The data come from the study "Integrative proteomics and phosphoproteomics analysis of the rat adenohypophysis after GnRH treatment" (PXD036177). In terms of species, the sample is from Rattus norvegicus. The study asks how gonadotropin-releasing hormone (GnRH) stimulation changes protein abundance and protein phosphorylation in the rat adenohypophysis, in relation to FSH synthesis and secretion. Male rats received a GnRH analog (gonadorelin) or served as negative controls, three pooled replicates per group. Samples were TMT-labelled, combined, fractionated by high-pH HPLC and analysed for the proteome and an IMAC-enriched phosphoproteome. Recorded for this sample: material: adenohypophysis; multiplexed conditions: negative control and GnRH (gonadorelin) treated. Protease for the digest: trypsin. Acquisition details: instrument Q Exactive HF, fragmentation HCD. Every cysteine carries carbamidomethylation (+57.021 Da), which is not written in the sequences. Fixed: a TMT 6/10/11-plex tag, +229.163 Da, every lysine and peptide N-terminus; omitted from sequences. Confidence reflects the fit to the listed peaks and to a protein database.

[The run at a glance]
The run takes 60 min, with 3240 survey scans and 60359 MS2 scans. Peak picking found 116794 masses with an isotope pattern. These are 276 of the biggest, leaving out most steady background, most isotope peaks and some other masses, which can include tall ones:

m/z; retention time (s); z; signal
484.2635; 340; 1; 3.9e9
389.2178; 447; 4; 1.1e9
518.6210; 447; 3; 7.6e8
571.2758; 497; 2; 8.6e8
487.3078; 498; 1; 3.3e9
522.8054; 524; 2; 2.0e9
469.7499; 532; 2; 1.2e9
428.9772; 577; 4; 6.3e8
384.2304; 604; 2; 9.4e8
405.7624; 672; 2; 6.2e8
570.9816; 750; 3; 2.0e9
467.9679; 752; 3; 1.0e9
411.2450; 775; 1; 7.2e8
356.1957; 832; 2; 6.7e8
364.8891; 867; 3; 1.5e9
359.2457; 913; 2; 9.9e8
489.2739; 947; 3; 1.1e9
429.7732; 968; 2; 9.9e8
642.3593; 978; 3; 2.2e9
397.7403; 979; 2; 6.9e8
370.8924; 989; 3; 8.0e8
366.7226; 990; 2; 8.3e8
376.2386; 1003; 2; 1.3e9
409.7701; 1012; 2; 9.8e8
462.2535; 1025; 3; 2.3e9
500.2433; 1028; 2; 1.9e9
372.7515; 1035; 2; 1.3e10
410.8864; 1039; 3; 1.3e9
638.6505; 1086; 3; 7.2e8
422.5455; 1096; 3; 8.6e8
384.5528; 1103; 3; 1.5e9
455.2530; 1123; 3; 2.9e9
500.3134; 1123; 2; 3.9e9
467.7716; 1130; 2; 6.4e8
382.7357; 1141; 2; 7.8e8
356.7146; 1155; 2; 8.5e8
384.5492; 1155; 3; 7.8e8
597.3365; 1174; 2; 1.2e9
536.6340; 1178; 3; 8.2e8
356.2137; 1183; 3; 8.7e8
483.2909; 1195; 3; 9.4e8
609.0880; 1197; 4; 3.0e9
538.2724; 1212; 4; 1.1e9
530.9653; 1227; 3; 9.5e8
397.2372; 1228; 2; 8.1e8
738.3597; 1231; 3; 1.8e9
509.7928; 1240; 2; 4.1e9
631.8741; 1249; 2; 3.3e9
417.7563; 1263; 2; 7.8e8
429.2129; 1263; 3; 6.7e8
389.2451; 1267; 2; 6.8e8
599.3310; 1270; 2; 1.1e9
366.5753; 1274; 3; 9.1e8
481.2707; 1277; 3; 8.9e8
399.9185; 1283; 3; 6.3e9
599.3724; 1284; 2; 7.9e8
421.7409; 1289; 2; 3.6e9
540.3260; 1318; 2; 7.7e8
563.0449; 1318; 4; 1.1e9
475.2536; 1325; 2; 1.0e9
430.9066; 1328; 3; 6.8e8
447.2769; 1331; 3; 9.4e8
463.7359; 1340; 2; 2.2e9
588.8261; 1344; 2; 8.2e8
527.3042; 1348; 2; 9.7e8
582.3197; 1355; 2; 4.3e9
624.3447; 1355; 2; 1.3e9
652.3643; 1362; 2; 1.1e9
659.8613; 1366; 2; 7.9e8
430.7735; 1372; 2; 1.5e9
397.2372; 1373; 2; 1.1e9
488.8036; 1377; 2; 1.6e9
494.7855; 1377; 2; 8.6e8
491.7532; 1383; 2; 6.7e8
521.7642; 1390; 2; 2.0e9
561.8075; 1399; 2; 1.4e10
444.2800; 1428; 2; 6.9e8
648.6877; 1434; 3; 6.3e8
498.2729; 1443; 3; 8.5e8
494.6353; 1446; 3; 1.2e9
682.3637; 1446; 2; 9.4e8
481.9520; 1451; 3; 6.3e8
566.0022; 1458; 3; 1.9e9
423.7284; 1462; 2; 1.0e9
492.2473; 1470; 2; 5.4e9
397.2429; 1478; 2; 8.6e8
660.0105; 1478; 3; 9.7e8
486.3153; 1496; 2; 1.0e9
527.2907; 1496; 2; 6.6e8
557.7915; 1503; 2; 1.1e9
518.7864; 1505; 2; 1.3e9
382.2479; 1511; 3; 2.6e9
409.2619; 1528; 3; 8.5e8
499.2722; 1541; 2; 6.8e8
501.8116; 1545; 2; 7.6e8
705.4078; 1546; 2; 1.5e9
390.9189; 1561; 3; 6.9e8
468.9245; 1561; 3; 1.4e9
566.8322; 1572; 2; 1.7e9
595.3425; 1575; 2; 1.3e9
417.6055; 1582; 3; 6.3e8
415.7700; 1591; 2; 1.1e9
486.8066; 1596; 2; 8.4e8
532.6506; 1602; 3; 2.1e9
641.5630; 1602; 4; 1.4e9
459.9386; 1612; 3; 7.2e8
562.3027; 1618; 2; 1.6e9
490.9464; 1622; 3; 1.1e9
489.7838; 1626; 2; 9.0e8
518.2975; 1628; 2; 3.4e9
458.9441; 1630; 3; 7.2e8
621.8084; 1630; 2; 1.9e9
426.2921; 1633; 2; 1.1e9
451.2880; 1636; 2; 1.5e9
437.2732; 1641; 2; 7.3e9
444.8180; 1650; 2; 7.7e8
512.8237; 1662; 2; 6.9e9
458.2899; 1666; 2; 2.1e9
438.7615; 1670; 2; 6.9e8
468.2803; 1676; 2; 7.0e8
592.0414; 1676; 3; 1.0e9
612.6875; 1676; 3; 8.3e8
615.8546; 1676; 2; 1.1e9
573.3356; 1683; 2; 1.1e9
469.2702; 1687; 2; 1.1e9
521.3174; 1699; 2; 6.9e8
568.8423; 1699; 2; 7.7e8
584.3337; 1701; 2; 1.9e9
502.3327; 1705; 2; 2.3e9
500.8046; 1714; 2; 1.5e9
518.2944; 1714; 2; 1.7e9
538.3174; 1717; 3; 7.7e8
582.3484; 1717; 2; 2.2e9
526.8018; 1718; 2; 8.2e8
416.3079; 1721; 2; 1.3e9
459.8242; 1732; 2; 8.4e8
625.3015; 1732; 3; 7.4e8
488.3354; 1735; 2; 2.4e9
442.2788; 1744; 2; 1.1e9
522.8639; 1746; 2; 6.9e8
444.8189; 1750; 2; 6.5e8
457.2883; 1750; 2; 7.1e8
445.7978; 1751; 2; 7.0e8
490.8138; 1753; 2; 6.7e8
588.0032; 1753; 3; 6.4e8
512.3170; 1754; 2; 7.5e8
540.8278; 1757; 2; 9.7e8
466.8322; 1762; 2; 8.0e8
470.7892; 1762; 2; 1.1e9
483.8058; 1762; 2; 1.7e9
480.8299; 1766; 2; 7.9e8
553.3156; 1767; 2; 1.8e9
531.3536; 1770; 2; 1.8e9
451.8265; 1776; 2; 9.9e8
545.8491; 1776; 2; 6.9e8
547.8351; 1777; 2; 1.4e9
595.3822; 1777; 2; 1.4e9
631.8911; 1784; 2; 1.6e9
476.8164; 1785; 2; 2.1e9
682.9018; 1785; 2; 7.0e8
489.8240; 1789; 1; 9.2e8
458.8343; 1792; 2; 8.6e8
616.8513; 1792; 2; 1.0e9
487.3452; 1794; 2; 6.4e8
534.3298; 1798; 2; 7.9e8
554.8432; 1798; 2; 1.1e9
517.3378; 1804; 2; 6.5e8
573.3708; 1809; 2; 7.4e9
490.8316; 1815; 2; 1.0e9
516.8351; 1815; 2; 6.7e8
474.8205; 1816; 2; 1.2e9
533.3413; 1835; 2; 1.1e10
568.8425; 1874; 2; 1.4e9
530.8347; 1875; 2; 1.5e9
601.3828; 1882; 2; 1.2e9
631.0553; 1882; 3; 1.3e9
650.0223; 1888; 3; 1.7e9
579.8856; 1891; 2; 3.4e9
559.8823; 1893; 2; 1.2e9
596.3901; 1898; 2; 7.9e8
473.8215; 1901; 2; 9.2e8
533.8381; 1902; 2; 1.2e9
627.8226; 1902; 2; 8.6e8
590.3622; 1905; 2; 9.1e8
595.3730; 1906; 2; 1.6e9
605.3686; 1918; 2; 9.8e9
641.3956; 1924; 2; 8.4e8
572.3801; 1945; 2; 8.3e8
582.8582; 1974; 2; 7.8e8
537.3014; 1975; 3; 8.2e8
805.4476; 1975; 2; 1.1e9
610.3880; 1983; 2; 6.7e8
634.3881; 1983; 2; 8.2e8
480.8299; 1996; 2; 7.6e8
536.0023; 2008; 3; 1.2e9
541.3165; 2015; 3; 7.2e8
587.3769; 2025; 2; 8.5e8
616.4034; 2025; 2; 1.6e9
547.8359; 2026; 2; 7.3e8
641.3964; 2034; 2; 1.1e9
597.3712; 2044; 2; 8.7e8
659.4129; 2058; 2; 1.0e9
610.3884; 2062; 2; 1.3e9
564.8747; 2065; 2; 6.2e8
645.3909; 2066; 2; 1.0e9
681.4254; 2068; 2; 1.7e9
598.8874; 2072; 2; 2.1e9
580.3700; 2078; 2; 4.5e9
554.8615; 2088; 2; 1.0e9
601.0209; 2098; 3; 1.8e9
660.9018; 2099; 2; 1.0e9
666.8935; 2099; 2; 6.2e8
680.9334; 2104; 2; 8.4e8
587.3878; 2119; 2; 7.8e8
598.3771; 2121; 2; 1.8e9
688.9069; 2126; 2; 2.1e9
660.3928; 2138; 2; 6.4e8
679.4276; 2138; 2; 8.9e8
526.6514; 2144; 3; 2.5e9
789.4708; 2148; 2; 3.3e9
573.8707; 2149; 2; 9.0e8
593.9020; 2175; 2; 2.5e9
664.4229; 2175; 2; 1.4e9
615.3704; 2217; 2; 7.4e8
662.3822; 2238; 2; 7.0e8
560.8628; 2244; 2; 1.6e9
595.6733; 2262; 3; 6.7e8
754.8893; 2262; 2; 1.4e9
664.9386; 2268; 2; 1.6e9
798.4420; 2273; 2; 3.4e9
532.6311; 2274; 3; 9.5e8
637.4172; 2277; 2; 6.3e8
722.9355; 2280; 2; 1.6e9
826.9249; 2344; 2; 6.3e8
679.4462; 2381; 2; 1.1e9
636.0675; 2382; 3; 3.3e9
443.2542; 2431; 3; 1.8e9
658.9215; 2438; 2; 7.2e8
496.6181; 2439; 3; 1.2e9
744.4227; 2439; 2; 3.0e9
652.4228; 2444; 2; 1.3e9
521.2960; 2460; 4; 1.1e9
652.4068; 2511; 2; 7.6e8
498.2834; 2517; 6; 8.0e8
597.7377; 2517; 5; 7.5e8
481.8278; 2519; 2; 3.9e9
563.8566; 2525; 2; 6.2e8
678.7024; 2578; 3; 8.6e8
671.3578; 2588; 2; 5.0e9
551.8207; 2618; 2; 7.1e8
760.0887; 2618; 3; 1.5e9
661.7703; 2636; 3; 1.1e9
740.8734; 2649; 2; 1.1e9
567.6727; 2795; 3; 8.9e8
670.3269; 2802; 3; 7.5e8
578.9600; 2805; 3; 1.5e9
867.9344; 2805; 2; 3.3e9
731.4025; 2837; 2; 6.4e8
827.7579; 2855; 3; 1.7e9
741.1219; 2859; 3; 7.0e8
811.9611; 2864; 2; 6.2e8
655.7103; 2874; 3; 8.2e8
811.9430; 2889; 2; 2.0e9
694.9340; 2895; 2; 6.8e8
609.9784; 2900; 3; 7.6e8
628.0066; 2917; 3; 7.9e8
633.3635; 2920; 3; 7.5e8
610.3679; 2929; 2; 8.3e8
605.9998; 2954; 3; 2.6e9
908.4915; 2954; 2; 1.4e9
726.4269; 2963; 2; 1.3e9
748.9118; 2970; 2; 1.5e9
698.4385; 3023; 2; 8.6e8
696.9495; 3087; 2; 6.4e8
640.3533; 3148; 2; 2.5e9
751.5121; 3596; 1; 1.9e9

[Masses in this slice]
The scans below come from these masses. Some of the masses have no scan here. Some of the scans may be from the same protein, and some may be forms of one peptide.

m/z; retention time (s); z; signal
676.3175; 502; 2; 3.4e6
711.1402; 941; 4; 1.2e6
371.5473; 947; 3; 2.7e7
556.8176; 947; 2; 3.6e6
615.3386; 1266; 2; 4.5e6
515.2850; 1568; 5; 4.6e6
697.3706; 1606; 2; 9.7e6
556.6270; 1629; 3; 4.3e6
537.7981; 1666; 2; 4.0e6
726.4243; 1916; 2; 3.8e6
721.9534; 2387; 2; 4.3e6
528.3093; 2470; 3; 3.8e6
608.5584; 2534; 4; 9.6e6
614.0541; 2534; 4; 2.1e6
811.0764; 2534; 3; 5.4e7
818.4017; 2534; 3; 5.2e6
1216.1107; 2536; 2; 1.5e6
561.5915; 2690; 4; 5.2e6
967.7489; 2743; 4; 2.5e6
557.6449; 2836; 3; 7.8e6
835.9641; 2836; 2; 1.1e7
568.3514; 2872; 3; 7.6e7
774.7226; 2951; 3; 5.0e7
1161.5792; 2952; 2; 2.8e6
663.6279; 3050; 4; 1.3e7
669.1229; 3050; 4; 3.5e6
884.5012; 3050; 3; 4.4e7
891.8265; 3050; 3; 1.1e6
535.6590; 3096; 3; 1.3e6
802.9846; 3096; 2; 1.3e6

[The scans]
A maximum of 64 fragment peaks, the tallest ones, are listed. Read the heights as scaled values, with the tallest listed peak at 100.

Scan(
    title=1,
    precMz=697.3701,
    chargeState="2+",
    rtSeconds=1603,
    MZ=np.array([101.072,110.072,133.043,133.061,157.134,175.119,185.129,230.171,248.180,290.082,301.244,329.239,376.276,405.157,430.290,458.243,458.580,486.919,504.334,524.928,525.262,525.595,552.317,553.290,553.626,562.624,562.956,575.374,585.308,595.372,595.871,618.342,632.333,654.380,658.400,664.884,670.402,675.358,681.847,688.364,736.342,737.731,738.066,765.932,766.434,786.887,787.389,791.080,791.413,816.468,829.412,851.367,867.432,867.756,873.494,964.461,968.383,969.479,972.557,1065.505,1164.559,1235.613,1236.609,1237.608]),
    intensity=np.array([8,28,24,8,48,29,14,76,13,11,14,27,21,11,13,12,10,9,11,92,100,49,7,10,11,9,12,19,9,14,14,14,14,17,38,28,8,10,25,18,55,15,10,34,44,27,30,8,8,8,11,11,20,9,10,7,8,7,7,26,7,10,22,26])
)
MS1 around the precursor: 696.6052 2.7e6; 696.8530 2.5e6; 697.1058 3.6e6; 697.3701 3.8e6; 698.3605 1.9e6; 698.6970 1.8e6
Call: VTIDGTGVSCR
Match confidence: 99%
From: Tensin 2 (Tns2, A0A8I6AQ81)
Fragment ions:
whole tag: 230.171
y7: 736.342
b4: 658.400
y1: 175.119
b1: 329.239
y10: 1065.505
imm C(cam): 133.043
precursor-H2O^2: 688.364
a1: 301.244
b2: 430.290
y8: 851.367
y3-NH3: 405.157
b7: 873.494
b6: 816.468
b8: 972.557
y9: 964.461

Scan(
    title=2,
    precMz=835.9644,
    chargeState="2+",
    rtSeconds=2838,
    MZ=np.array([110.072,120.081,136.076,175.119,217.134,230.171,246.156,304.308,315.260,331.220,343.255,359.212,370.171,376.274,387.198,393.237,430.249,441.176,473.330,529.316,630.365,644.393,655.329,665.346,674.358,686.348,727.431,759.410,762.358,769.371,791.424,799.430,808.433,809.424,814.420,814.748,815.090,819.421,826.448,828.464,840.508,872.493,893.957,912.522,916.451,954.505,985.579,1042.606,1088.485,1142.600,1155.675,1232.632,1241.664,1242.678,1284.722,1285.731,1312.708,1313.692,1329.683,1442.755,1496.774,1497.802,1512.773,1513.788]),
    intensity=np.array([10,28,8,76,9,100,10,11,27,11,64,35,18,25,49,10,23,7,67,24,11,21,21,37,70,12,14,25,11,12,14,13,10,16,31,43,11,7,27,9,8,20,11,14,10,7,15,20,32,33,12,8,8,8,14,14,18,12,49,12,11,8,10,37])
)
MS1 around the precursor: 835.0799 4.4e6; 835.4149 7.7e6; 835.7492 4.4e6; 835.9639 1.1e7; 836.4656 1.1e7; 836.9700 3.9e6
Call: EAVTEILGIEPDR
Match confidence: 99%
From: Translin (Tsn, E9PT79)
Fragment ions:
whole tag: 230.171
y1: 175.119
y3: 387.198
b1: 359.212
y10: 1142.600
b5: 759.410
b3: 529.316
b2: 430.249
b6: 872.493
b8: 1042.606
y12: 1312.708
y3-NH3: 370.171
b7: 985.579
b10 M+1: 1285.731
y8: 912.522
b10: 1284.722
y7: 799.430
b9: 1155.675
y6: 686.348
a1: 331.220
b4: 630.365
y11 M+1: 1242.678
y11: 1241.664

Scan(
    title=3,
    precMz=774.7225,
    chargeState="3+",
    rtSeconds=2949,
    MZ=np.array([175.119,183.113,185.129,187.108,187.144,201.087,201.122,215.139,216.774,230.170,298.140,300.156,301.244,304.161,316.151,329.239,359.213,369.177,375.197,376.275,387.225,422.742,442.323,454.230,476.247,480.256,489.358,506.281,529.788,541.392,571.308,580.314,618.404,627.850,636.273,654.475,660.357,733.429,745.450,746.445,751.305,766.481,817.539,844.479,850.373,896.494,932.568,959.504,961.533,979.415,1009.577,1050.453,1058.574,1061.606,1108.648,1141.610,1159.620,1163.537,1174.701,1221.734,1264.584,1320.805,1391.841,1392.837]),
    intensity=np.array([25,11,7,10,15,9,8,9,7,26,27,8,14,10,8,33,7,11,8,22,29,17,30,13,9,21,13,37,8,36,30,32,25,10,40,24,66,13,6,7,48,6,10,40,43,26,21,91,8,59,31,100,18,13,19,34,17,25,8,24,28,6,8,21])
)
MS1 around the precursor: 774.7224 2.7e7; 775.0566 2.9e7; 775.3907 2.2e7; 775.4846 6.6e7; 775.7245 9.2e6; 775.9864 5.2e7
Call: EFPGLADVTIAEVDCTAER
Match confidence: 99%
From: protein disulfide-isomerase (Txndc5, A0ABK0M279)
Fragment ions:
y9: 1050.453
b7: 959.504
b4: 660.357
y8: 979.415
y6: 751.305
y7: 850.373
b6: 844.479
y5: 636.273
b2: 506.281
b9-H2O: 1141.610
y11: 1264.584
internal-DVT-H2O: 298.140
whole tag: 230.170
y10: 1163.537
y1: 175.119
b8: 1058.574
b9: 1159.620
internal-TI-CO: 187.144
internal-PGLAD: 454.230
internal-VT-H2O: 183.113
y2: 304.161
internal-TI: 215.139
internal-AE: 201.087
y4: 476.247
internal-DVT: 316.151
internal-LAD: 300.156
internal-VT: 201.122
y3: 375.197
b1: 359.213
internal-LA: 185.129

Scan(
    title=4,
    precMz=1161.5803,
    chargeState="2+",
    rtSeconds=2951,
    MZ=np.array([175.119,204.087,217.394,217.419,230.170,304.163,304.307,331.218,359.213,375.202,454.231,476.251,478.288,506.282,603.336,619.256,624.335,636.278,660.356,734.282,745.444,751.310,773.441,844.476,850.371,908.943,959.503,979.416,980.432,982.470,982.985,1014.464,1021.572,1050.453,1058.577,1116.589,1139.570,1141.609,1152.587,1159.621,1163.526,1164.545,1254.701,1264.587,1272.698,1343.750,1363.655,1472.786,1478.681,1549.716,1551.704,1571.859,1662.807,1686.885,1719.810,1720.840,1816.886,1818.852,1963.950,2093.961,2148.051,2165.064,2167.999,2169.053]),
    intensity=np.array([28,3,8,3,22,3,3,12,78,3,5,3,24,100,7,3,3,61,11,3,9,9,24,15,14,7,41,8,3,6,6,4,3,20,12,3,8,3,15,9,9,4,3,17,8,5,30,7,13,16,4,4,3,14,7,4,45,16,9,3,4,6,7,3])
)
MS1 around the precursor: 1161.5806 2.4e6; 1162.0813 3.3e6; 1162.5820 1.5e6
Same neutral mass as scan 3, at another charge and at about the same time. The peaks in common include that scan's y4, y5, y6, y7, y8, y9, y10 and y11.
Call: EFPGLADVTIAEVDCTAER
Match confidence: 99%
From: protein disulfide-isomerase (Txndc5, A0ABK0M279)
Fragment ions:
b2: 506.282
b1: 359.213
y5: 636.278
y17: 1816.886
b7: 959.503
y12: 1363.655
y1: 175.119
b5: 773.441
a2: 478.288
whole tag: 230.170
y9: 1050.453
y11: 1264.587
y14: 1549.716
precursor-H2O^2: 1152.587
b6: 844.476
b14: 1686.885
y7: 850.371
y13: 1478.681
a1: 331.218
b8: 1058.577
b4: 660.356
b9: 1159.621
a5: 745.444
y18: 1963.950
y6: 751.310
y10: 1163.526
b10: 1272.698
y8: 979.416
y16: 1719.810
b12: 1472.786
b3: 603.336
y17^2: 908.943
y18^2: 982.470
internal-PGLAD: 454.231
b11: 1343.750
b18: 2148.051
b13: 1571.859
y3: 375.202
y6-NH3: 734.282
b10-H2O: 1254.701
y4: 476.251
y5-NH3: 619.256
y15: 1662.807
b9-H2O: 1141.609
y2: 304.163

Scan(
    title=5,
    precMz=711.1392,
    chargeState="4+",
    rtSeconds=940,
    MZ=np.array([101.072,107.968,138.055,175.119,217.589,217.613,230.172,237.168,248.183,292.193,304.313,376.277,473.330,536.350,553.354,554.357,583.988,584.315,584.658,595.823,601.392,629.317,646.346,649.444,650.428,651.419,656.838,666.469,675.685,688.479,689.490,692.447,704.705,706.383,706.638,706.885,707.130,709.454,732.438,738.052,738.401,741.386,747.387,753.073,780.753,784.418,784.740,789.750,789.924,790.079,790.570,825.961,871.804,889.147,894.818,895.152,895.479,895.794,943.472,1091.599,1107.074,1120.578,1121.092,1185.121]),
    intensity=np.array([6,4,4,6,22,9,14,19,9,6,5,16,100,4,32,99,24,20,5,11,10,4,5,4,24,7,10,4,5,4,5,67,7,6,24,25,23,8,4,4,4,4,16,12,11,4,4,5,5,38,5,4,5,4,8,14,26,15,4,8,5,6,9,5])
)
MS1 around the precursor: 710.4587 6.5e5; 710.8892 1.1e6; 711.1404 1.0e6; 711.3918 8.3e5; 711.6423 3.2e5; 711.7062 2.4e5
Call: TEKEEDKSDTSSSQQPK with an M+1 precursor
Match confidence: 60%
From: Protein piccolo (Pclo, Q9JKS6), if the peptide is right
Fragment ions:
y2: 473.330
b15^3: 790.079
precursor-NH3^4 M+1: 706.885
precursor-NH3^4: 706.638
b9^3: 583.988
precursor-NH3^4 M+2: 707.130
y2^2: 237.168
y1: 376.277
b14^3: 747.387
whole tag: 230.172
b6^2: 595.823
y3: 601.392
y8: 1091.599
b13^3: 704.705
precursor-H2O^4: 706.383
imm Q: 101.072
b14^2: 1120.578
b12^3: 675.685
y11^2: 825.961

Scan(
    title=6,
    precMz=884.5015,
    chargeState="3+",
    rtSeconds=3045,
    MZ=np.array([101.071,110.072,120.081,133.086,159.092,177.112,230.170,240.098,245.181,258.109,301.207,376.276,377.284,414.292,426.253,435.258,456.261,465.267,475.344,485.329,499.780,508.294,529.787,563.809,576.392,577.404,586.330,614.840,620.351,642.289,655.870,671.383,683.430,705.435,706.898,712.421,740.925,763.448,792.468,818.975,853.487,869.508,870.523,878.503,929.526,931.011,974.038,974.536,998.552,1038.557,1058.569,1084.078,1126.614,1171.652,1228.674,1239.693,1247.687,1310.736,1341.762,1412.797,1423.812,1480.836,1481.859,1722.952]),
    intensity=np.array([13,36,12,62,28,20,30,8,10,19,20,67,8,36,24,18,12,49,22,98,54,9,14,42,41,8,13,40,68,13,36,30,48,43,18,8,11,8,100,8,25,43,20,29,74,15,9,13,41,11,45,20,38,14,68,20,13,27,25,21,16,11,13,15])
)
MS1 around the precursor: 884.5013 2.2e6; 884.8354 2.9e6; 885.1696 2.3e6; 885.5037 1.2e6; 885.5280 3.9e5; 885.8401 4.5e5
Call: ALAPTWEQLALGLEHSETVK
Match confidence: 99%
From: protein disulfide-isomerase (Txndc5, A0ABK0M279)
Fragment ions:
y5: 792.468
b3: 485.329
y6: 929.526
y9: 1228.674
y1: 376.276
y6^2: 465.267
b5: 683.430
y7: 1058.569
b6: 869.508
y4: 705.435
y3: 576.392
b7: 998.552
y9^2: 614.840
b8: 1126.614
imm H: 110.072
b2: 414.292
whole tag: 230.170
y10^2: 671.383
precursor-H2O^3: 878.503
imm W: 159.092
b10: 1310.736
y10: 1341.762
y2: 475.344
y11: 1412.797
y17^2: 1084.078
b1: 301.207
b9: 1239.693
internal-EQ: 258.109
y11^2: 706.898
b11: 1423.812
b14: 1722.952
y7^2: 529.787
y8: 1171.652
b16^2 M+1: 974.536
y8^2: 586.330
imm Q: 101.071
internal-PTWEQ: 642.289
y6-H2O^2: 456.261
b12: 1480.836
b17^2: 1038.557
b16^2: 974.038
internal-EQ-H2O: 240.098
y12^2: 763.448

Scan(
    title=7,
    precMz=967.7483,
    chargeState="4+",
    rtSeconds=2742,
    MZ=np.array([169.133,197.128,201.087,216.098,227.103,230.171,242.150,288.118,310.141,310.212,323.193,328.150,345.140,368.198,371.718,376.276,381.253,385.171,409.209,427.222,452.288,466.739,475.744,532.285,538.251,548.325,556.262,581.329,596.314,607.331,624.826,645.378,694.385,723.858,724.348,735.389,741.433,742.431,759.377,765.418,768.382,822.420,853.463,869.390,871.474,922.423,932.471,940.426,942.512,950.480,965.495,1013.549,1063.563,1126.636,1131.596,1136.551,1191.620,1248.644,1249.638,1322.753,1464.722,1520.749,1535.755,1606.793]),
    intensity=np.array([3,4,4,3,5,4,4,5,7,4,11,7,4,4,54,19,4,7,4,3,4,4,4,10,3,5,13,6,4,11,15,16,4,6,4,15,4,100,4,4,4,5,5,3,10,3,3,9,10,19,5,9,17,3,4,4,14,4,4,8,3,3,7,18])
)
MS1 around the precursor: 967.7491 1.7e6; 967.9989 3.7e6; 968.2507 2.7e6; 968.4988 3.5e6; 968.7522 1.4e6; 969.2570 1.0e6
Call: DYVQSQLQGSEAAPETVEPSEAPVLAAEPPGDK
Match confidence: 99%
From: protein disulfide-isomerase (Txndc5, A0ABK0M279)
Fragment ions:
y5: 742.431
y5^2: 371.718
b6: 950.480
y1: 376.276
b13: 1606.793
b7: 1063.563
y4: 645.378
b4: 735.389
b8: 1191.620
internal-PETVE: 556.262
b3: 607.331
y4^2: 323.193
y7: 942.512
y6: 871.474
y8: 1013.549
y11: 1322.753
internal-PET-H2O: 310.141
internal-PET: 328.150
internal-PSEA: 385.171
b12: 1535.755
internal-PVLAAE: 581.329
internal-PE: 227.103
b5: 822.420
y6-H2O: 853.463
y3: 548.325
internal-SEA: 288.118
y20^2: 1131.596
b9 M+1: 1249.638
b9: 1248.644
internal-PVL: 310.212
internal-QL: 242.150
internal-PV: 197.128
internal-GSEA: 345.140
internal-APVL: 381.253
internal-PVLAA: 452.288
internal-EA: 201.087
whole tag: 230.171
b11: 1464.722
internal-PETV: 427.222
y9: 1126.636
internal-PV-CO: 169.133
internal-QS: 216.098
b6-H2O: 932.471

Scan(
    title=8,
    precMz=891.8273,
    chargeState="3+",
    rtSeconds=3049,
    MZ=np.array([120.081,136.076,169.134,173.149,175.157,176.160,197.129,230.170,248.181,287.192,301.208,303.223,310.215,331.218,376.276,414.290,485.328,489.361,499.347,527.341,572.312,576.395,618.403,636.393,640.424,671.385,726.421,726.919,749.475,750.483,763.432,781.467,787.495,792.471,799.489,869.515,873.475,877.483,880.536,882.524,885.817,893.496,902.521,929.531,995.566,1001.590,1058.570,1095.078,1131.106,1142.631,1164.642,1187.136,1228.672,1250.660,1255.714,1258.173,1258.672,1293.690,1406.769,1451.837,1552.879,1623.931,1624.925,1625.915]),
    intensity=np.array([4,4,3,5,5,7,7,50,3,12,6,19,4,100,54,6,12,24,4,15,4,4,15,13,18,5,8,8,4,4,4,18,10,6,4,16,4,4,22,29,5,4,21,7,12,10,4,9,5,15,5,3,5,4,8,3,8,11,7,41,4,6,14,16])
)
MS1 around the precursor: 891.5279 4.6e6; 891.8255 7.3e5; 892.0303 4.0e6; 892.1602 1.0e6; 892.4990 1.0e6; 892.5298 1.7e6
Compared with scan 6, the neutral mass is about 21.98 Da heavier. The peaks in common include scan 6's y1, y3, y5, y6, y7, y9, y10^2 and y12^2. Shifted by that mass, divided by the ion's charge: that scan's y17^2 to 1095.078.
Call: ALAPTWEQLALGLEHSETVK plus a sodium ion in place of a proton (+21.982 Da), site not determined
Match confidence: 90%
From: protein disulfide-isomerase (Txndc5, A0ABK0M279)
Fragment ions:
y1: 376.276
whole tag: 230.170
b6: 869.515
b3: 485.328
y17^2: 1095.078
y6: 929.531
y5: 792.471
b2: 414.290
b1: 301.208
y9: 1228.672
precursor-H2O^3: 885.817
y10^2: 671.385
y12^2: 763.432
y3: 576.395
y7: 1058.570
y19^2: 1187.136

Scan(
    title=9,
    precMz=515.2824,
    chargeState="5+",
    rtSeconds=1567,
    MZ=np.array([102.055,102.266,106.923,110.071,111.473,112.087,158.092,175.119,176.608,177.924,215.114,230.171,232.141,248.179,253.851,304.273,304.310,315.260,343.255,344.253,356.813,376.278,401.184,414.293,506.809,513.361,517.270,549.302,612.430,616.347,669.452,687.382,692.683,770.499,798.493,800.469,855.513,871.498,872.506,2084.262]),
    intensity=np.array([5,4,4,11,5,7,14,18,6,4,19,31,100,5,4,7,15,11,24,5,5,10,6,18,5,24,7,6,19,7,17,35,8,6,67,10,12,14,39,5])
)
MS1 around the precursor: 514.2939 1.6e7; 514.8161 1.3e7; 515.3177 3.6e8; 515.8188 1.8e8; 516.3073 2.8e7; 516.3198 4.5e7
Call: unassigned

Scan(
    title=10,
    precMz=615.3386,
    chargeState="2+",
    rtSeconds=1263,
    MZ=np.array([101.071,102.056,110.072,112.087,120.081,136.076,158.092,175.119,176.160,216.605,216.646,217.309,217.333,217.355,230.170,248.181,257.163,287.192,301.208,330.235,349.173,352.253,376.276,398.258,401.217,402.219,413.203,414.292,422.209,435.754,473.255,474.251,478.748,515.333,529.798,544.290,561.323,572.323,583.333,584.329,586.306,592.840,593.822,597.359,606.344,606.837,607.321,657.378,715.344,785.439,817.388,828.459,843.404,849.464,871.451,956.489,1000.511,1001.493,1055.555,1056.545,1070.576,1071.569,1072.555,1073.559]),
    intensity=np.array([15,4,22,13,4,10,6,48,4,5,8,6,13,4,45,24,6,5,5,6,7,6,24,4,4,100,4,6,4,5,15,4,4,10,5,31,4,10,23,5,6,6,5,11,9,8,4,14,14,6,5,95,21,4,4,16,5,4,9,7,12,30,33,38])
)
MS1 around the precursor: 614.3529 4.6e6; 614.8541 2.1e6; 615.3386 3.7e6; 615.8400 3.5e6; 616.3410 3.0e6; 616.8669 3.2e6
Call: GDPSEQLVR
Match confidence: 99%
From: Tensin 2 (Tns2, A0A8I6AQ81)
Fragment ions:
b2: 402.219
y7: 828.459
y1: 175.119
whole tag: 230.170
b6: 843.404
b7: 956.489
imm Q: 101.071
b5: 715.344
imm R-NH3: 112.087
y4: 515.333
b8: 1055.555
y2-NH3: 257.163
y1-NH3: 158.092
b4: 586.306
b1: 287.192
imm E: 102.056

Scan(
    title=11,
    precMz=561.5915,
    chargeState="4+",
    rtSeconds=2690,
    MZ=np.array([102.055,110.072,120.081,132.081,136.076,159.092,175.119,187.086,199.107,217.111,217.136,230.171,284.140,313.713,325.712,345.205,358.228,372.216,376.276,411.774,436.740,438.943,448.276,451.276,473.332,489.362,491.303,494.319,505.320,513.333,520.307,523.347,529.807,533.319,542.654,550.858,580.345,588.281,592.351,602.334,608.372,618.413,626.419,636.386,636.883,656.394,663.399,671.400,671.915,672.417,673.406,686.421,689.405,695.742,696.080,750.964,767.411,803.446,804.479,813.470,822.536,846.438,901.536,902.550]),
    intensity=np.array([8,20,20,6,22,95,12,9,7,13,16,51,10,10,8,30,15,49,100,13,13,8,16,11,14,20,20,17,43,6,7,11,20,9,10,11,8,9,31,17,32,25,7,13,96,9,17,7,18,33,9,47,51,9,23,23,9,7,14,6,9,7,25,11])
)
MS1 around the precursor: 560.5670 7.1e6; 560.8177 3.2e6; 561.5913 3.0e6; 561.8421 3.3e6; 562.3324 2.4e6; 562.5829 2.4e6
Call: RELDELKPWIEK
Match confidence: 99%
From: U4/U6 small nuclear ribonucleoprotein Prp3 (Prpf3, A0A8I6GK69)
Fragment ions:
y1: 376.276
imm W: 159.092
whole tag: 230.171
b4^2: 372.216
y2: 505.320
y5: 901.536
y3: 618.413
y8^2: 750.964
b7^2: 671.915
b7-NH3^2: 663.399
b7^3: 448.276
y4: 804.479
b5^2: 436.740
y5^2: 451.276
b9^3: 542.654
imm E: 102.055
b10^3: 580.345
b9^2: 813.470

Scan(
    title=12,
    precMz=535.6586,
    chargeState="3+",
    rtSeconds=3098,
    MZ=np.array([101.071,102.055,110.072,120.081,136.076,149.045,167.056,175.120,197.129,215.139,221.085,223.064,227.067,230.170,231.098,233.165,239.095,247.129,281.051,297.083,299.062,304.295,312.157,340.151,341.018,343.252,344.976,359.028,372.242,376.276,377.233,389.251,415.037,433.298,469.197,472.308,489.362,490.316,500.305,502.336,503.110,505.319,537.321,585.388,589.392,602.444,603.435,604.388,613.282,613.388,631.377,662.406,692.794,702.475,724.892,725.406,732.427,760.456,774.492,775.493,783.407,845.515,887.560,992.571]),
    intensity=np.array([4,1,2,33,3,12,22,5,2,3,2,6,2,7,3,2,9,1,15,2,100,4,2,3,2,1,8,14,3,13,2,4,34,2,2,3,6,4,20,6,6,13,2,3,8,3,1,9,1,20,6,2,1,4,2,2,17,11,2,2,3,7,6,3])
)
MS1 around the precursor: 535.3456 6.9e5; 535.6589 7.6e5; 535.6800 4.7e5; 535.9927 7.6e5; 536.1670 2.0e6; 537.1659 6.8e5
Call: AAQIFITELTLR
Match confidence: 99%
From: Nuclear transcription factor Y subunit gamma (Nfyc, Q62725)
Fragment ions:
imm F: 120.081
b4: 613.388
b3: 500.305
y6: 732.427
b5: 760.456
whole tag: 230.170
y7: 845.515
y4: 502.336
y5: 631.377
y1: 175.120
imm Q: 101.071
y3: 389.251
y8: 992.571
b2: 372.242
a3: 472.308
imm E: 102.055

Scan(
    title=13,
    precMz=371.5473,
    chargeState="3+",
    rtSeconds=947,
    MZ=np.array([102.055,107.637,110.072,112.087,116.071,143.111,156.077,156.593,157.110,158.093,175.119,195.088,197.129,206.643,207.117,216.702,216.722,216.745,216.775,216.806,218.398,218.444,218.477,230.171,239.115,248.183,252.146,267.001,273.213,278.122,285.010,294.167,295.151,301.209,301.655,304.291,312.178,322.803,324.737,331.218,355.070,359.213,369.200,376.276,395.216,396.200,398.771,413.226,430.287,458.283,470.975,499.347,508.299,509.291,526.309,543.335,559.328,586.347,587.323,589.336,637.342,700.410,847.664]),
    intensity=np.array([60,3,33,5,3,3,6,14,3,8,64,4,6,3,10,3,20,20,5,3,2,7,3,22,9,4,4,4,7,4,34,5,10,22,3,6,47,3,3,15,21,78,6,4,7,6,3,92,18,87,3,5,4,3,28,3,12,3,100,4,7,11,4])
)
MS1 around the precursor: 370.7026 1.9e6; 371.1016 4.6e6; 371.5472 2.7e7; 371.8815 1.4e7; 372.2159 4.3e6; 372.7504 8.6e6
Call: EVELTHR
Match confidence: 99%
From: U4/U6 small nuclear ribonucleoprotein Prp3 (Prpf3, A0A8I6GK69)
Fragment ions:
b3: 587.323
y3: 413.226
b2: 458.283
b1: 359.213
y1: 175.119
imm E: 102.055
y2: 312.178
imm H: 110.072
y4: 526.309
whole tag: 230.171
a2: 430.287
a1: 331.218
y2^2: 156.593
a3: 559.328
b4: 700.410
y3^2: 207.117
y2-NH3: 295.151
internal-TH: 239.115
y1-NH3: 158.093
y3-H2O: 395.216
y5-H2O: 637.342
y6-NH3^2: 369.200
y3-NH3: 396.200
imm R-NH3: 112.087
y2-H2O: 294.167
y4-H2O: 508.299
y6^3: 252.146
y1-H2O: 157.110

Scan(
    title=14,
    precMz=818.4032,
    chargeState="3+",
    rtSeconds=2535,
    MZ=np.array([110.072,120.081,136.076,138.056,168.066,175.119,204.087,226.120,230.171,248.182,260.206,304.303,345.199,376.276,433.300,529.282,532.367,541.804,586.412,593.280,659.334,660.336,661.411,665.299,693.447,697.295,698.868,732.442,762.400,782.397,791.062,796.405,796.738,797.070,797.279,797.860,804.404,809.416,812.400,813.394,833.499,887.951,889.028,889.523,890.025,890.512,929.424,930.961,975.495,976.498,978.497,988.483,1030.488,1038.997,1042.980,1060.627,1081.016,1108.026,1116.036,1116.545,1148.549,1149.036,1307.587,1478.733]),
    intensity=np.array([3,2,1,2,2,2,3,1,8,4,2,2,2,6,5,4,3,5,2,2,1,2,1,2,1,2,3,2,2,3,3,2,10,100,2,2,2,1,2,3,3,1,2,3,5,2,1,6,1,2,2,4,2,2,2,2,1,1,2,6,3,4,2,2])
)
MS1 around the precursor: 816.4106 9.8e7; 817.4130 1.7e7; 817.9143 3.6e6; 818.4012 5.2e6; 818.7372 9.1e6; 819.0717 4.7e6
Call: M[Oxidation]TDSFTEQADQVTAEVGK + a sodium ion in place of a proton (+21.982 Da) (site open)
Match confidence: 90%
From: Dihydropteridine reductase (Qdpr, P11348)
Fragment ions:
precursor-CH4SO^3: 797.070
whole tag: 230.171
y15^2: 930.961
y1: 376.276
y2: 433.300
y16^2: 988.483
b3-CH4SO: 529.282
y3: 532.367
y11^2: 698.868
y6: 833.499
imm F: 120.081
b3: 593.280
precursor-H2O^3: 812.400
y17^2: 1038.997
y5: 732.442
y8: 1060.627
y17-NH3^2: 1030.488
y4: 661.411

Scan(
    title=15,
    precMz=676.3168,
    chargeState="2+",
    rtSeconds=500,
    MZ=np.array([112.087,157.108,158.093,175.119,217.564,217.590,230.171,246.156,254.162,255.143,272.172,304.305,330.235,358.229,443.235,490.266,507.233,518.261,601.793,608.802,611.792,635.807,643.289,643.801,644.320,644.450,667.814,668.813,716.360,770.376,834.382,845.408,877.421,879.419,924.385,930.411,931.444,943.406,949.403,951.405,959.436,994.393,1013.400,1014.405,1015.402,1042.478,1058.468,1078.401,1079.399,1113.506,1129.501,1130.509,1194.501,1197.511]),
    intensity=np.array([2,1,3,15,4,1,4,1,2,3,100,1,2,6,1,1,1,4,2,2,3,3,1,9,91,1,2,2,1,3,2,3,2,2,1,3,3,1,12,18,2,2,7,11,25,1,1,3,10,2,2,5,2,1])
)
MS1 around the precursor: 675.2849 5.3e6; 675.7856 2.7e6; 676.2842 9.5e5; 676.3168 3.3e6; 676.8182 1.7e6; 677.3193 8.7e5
Call: QCPTENM[Oxidation]AR
Match confidence: 90%
From: U4/U6 small nuclear ribonucleoprotein Prp3 (Prpf3, A0A8I6GK69)
Fragment ions:
precursor-CH4SO^2: 644.320
y1: 175.119
b1: 358.229
whole tag: 230.171
b2: 518.261
y8-CH4SO: 930.411
b5: 845.408
y7-CH4SO: 770.376
y1-NH3: 158.093
a1: 330.235
b6: 959.436
precursor-NH3^2: 667.814
imm R-NH3: 112.087
y7: 834.382
y8: 994.393
y4: 507.233
a2: 490.266
b4: 716.360
b7-CH4SO: 1042.478
y4-CH4SO: 443.235
y2: 246.156
y1-H2O: 157.108

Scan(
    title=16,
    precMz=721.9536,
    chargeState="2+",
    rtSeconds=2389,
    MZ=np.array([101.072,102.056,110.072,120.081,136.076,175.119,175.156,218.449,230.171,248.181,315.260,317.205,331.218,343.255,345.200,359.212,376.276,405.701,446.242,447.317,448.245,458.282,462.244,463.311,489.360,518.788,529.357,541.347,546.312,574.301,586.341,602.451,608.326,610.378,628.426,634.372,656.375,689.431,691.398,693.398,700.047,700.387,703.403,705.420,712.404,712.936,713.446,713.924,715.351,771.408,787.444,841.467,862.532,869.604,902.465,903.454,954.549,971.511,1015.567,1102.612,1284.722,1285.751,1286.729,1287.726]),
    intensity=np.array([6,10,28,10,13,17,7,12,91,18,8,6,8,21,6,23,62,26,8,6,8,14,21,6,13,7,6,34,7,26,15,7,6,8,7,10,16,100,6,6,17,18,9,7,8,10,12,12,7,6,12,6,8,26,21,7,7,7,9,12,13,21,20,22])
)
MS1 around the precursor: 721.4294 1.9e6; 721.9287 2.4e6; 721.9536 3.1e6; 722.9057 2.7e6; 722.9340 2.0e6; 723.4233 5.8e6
Call: ESQPGLLLK
Match confidence: 99%
From: Midasin (Mdn1, A0A0G2K9L9)
Fragment ions:
whole tag: 230.171
y1: 376.276
y6: 869.604
b3: 574.301
b1: 359.212
y2: 489.360
precursor-NH3^2: 713.446
imm E: 102.056
precursor-H2O^2: 712.936
b2: 446.242
a1: 331.218
a3: 546.312
y3: 602.451
b7: 954.549
b6: 841.467
imm Q: 101.072
Probable co-eluting peptide: VTVVCEPEDYGAVAAEM[Oxidation]QGSGNK/4 at m/z 722.11, with b3 529.357, b4 628.426, y4 634.372, y5 691.398

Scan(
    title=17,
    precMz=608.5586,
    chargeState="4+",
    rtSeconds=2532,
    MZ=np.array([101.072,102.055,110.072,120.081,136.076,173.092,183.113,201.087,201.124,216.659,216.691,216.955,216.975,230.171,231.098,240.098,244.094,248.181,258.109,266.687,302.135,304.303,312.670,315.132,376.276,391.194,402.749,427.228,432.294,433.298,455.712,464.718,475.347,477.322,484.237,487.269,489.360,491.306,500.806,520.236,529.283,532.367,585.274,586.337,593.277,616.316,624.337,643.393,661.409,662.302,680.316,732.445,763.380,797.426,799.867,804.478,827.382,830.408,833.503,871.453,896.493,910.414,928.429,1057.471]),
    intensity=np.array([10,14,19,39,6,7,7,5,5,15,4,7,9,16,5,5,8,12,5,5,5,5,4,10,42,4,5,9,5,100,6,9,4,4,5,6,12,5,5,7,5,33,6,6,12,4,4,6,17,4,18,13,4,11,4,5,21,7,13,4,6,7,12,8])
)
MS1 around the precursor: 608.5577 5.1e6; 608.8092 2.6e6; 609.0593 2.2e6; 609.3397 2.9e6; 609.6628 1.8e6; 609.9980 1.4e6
Compared with scan 14, the neutral mass is about 21.98 Da lighter. The peaks in common include that scan's b3, y1, y2, y3, y4 and y5.
Call: M[Oxidation]TDSFTEQADQVTAEVGK
Match confidence: 99%
From: Dihydropteridine reductase (Qdpr, P11348)
Fragment ions:
y2: 433.298
y1: 376.276
imm F: 120.081
y3: 532.367
b5: 827.382
b4: 680.316
y4: 661.409
whole tag: 230.171
imm E: 102.055
y5: 732.445
b6: 928.429
b3: 593.277
imm Q: 101.072
internal-QAD: 315.132
b7: 1057.471
internal-DQ: 244.094
internal-VT-H2O: 183.113
b6-H2O: 910.414
internal-TA: 173.092
y4-H2O: 643.393
internal-EQ-H2O: 240.098
internal-VT: 201.124
internal-TE: 231.098
internal-EQ: 258.109
internal-TAE: 302.135
internal-AE: 201.087
y3^2: 266.687
b3-CH4SO: 529.283
b4-H2O: 662.302
b4-CH4SO: 616.316
b5-CH4SO: 763.380

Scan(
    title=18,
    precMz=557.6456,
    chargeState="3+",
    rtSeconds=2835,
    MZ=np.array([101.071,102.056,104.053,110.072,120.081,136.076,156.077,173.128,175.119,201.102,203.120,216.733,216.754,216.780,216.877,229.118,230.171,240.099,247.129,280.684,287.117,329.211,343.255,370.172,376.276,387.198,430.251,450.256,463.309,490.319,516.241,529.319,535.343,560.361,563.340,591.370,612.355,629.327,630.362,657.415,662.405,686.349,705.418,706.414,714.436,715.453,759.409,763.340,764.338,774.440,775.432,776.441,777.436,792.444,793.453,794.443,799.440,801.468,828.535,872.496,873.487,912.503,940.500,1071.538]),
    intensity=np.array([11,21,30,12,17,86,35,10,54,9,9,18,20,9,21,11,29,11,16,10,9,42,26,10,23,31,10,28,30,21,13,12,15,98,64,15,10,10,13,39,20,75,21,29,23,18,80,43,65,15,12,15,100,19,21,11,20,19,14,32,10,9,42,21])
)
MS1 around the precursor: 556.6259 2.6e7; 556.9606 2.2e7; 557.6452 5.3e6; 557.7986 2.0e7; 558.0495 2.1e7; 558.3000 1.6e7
Same neutral mass as scan 2, at another charge and at about the same time. The peaks in common include that scan's b4, b5, b6, y1, y3, y6, y7 and y8.
Call: EAVTEILGIEPDR
Match confidence: 99%
From: Translin (Tsn, E9PT79)
Fragment ions:
b5: 759.409
y6: 686.349
y1: 175.119
b6: 872.496
y3: 387.198
whole tag: 230.171
imm E: 102.056
y7: 799.440
b4: 630.362
y4: 516.241
b3: 529.319
b4-H2O: 612.355
b2: 430.251
y5: 629.327
y3-NH3: 370.172
y8: 912.503

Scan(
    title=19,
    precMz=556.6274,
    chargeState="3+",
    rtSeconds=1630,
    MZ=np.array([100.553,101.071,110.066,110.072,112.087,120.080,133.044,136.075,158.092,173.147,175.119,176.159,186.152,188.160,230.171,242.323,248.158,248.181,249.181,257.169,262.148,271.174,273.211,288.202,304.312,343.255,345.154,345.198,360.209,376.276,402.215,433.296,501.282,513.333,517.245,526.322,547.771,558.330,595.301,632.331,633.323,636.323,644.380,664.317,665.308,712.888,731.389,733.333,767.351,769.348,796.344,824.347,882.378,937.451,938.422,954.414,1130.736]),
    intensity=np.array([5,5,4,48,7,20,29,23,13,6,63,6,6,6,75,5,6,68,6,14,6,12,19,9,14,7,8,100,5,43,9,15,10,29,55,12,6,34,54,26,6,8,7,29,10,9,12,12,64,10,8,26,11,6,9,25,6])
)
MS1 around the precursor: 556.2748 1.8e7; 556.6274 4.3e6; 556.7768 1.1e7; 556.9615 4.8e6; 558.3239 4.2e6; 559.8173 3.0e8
Call: GDVMVTCYHK
Match confidence: 70%
From: Tensin 2 (Tns2, A0A8I6AQ81), if the peptide is right
Fragment ions:
whole tag: 230.171
imm H: 110.072
y1: 376.276
imm C(cam): 133.044
y2: 513.333
b4: 632.331
imm Y: 136.075
y2^2: 257.169
b5: 731.389
b3: 501.282
b2: 402.215

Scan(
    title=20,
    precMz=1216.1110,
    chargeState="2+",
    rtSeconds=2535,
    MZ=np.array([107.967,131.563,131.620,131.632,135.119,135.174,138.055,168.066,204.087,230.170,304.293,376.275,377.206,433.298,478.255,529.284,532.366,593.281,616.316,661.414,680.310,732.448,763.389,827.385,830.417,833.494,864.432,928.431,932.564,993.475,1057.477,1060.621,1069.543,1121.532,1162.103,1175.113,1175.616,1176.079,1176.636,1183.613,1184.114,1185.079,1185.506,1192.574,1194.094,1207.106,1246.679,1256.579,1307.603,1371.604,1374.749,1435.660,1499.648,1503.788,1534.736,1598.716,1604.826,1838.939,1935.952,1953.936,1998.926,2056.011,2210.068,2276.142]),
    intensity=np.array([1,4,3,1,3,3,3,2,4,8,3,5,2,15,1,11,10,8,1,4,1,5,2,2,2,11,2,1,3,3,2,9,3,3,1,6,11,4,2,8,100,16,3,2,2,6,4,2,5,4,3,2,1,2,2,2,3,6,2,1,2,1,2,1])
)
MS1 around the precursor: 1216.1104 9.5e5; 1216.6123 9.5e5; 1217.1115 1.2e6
The same neutral mass as scan 17, in a different charge state and at about the same time. The peaks in common include that scan's b5, b6, b7, y1, y2, y3, y4 and y5.
Call: M[Oxidation]TDSFTEQADQVTAEVGK
Match confidence: 99%
From: Dihydropteridine reductase (Qdpr, P11348)
Fragment ions:
precursor-CH4SO^2: 1184.114
y2: 433.298
y6: 833.494
b3-CH4SO: 529.284
y3: 532.366
y8: 1060.621
whole tag: 230.170
b3: 593.281
precursor-H2O^2: 1207.106
y15: 1838.939
b10-CH4SO: 1307.603
y5: 732.448
y1: 376.275
y10: 1246.679
b10: 1371.604
y4: 661.414
y11: 1374.749
y7: 932.564
b7-CH4SO: 993.475
y13: 1604.826
b8-CH4SO: 1121.532
b5: 827.385
b9: 1256.579
y12: 1503.788
b7: 1057.477
b9-CH4SO: 1192.574
b12: 1598.716
b5-CH4SO: 763.389
y16-H2O: 1935.952
b1: 377.206
b6-CH4SO: 864.432
b11-CH4SO: 1435.660
b16: 1998.926
b6: 928.431
b4-CH4SO: 616.316
b2: 478.255
b11: 1499.648
y16: 1953.936
b4: 680.310

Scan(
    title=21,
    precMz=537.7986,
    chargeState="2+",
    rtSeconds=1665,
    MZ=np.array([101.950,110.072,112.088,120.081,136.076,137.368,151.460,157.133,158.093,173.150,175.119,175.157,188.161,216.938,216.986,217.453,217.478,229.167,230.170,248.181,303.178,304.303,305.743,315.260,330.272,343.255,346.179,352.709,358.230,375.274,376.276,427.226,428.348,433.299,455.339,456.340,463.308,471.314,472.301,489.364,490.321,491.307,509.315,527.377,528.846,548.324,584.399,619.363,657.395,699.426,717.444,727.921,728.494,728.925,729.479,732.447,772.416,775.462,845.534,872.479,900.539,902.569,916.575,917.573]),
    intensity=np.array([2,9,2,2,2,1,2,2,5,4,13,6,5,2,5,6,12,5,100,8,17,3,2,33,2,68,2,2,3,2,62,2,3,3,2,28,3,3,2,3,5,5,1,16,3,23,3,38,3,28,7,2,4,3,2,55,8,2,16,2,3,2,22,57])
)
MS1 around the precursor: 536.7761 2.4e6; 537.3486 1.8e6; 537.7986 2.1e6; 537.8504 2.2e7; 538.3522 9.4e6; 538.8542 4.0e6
Call: QLWDGAR
Match confidence: 45%
From: Neuroplastin (Nptn, P97546) (or a close relative), if the peptide is right
Fragment ions:
whole tag: 230.170
y3: 303.178
y1: 175.119
b4: 772.416
y1-NH3: 158.093
b1: 358.230
b2: 471.314
b3: 657.395
imm R-NH3: 112.088

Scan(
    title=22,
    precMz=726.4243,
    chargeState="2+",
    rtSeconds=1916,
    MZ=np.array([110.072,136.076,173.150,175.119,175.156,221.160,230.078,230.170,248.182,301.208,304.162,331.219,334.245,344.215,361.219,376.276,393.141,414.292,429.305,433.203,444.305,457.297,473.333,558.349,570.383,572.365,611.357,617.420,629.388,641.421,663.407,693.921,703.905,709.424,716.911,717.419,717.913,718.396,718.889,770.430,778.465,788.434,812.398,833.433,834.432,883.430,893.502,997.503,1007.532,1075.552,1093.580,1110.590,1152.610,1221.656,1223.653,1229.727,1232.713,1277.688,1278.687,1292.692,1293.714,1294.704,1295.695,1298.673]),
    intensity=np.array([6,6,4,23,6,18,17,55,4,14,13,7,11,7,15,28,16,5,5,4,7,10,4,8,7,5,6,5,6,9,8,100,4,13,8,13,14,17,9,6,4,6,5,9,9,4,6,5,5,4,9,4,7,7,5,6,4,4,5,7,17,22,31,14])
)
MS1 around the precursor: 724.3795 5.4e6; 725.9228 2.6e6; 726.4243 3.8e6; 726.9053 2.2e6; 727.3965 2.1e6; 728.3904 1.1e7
Call: TLNTEGMVK with an M+1 precursor
Match confidence: 55%
From: Coagulation factor XIII A chain (F13a1, O08619), if the peptide is right
Fragment ions:
whole tag: 230.170
y1: 376.276
precursor-NH3^2: 717.419
y4: 663.407
b3: 558.349
precursor-H2O^2: 716.911
b1: 331.219
b2: 444.305
b5-H2O: 770.430
b5: 788.434
y6: 893.502
y7: 1007.532
b8: 1075.552

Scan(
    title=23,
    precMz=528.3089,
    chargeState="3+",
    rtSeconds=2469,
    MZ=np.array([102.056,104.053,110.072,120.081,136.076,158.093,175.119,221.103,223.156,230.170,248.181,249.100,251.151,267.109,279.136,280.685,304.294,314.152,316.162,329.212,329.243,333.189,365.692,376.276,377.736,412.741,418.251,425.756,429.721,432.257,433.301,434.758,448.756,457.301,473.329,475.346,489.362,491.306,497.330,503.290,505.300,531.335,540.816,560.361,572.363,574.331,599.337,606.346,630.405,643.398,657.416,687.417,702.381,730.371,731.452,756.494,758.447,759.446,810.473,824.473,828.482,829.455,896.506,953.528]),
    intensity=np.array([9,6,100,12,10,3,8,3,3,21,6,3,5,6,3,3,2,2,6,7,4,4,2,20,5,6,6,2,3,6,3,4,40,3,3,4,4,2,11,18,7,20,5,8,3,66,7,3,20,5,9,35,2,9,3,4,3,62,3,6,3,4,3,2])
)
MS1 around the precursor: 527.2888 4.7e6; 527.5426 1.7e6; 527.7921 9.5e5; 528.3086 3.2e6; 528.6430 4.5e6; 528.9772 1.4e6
Call: TSLVEHLAAVTGR
Match confidence: 99%
From: Midasin (Mdn1, A0A0G2K9L9)
Fragment ions:
imm H: 110.072
y6: 574.331
b5: 759.446
b6^2: 448.756
y7: 687.417
whole tag: 230.170
b3: 531.335
b4: 630.405
y5: 503.290
imm E: 102.056
y1: 175.119
b7^2: 505.300
b2: 418.251
y8^2: 412.741
internal-EH: 267.109
y4: 432.257
y8: 824.473
y3-NH3: 316.162
internal-HL: 251.151
b8^2: 540.816
y3: 333.189
a5: 731.452
y1-NH3: 158.093
internal-HL-CO: 223.156
b6: 896.506
internal-EH-H2O: 249.100

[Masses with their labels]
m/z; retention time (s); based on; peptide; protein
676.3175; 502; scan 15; QCPTENM[Oxidation]AR; Prpf3
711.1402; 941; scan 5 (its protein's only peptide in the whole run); TEKEEDKSDTSSSQQPK with an M+1 precursor (uncertain); Pclo, if the peptide is right (rests on one peptide)
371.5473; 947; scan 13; EVELTHR; Prpf3
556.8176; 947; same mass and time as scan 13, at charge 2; EVELTHR; Prpf3
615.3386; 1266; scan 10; GDPSEQLVR; Tns2
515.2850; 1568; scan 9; unassigned; -
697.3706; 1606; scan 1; VTIDGTGVSCR; Tns2
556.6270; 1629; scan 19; GDVMVTCYHK (uncertain); Tns2, if the peptide is right
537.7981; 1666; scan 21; QLWDGAR (only a guess); Nptn (or a close relative), if the peptide is right
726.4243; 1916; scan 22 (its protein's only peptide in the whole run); TLNTEGMVK with an M+1 precursor (uncertain); F13a1, if the peptide is right (rests on one peptide)
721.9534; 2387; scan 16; ESQPGLLLK; Mdn1
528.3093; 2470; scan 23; TSLVEHLAAVTGR; Mdn1
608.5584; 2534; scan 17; M[Oxidation]TDSFTEQADQVTAEVGK; Qdpr
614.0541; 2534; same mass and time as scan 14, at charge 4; M[Oxidation]TDSFTEQADQVTAEVGK with a sodium ion in place of a proton (+21.982 Da); the site is not settled; Qdpr
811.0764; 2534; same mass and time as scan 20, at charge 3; M[Oxidation]TDSFTEQADQVTAEVGK; Qdpr
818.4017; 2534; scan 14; M[Oxidation]TDSFTEQADQVTAEVGK + a sodium ion in place of a proton (+21.982 Da) (site open); Qdpr
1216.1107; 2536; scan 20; M[Oxidation]TDSFTEQADQVTAEVGK; Qdpr
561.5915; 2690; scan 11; RELDELKPWIEK; Prpf3
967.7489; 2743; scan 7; DYVQSQLQGSEAAPETVEPSEAPVLAAEPPGDK; Txndc5
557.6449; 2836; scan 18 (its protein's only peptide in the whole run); EAVTEILGIEPDR; Tsn (rests on one peptide)
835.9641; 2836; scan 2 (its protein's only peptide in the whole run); EAVTEILGIEPDR; Tsn (rests on one peptide)
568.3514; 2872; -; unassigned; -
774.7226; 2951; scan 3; EFPGLADVTIAEVDCTAER; Txndc5
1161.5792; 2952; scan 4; EFPGLADVTIAEVDCTAER; Txndc5
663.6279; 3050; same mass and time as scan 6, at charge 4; ALAPTWEQLALGLEHSETVK; Txndc5
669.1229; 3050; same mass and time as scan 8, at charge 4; ALAPTWEQLALGLEHSETVK + a sodium ion in place of a proton (+21.982 Da) (site open); Txndc5
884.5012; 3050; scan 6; ALAPTWEQLALGLEHSETVK; Txndc5
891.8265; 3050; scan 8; ALAPTWEQLALGLEHSETVK plus a sodium ion in place of a proton (+21.982 Da), site not determined; Txndc5
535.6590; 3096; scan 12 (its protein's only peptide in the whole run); AAQIFITELTLR; Nfyc (rests on one peptide)
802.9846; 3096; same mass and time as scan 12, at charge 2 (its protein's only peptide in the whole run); AAQIFITELTLR; Nfyc (rests on one peptide)

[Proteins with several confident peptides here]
- Scans 1 and 10: 2 peptides of Tensin 2 (Tns2, A0A8I6AQ81). These scans cover residues 105-115 and 1237-1245 of its 1454 residues. Scan 19 may belong here too.
- Scans 3, 4, 6, 7 and 8: 3 peptides of protein disulfide-isomerase (Txndc5, A0ABK0M279). These scans cover residues 223-242, 289-321 and 367-385 of its 432 residues.
- Scans 11, 13 and 15: 3 peptides of U4/U6 small nuclear ribonucleoprotein Prp3 (Prpf3, A0A8I6GK69). These scans cover residues 6-17, 271-277 and 650-658 of its 683 residues.
- Scans 16 and 23: 2 peptides of Midasin (Mdn1, A0A0G2K9L9). These scans cover residues 337-349 and 780-788 of its 5589 residues.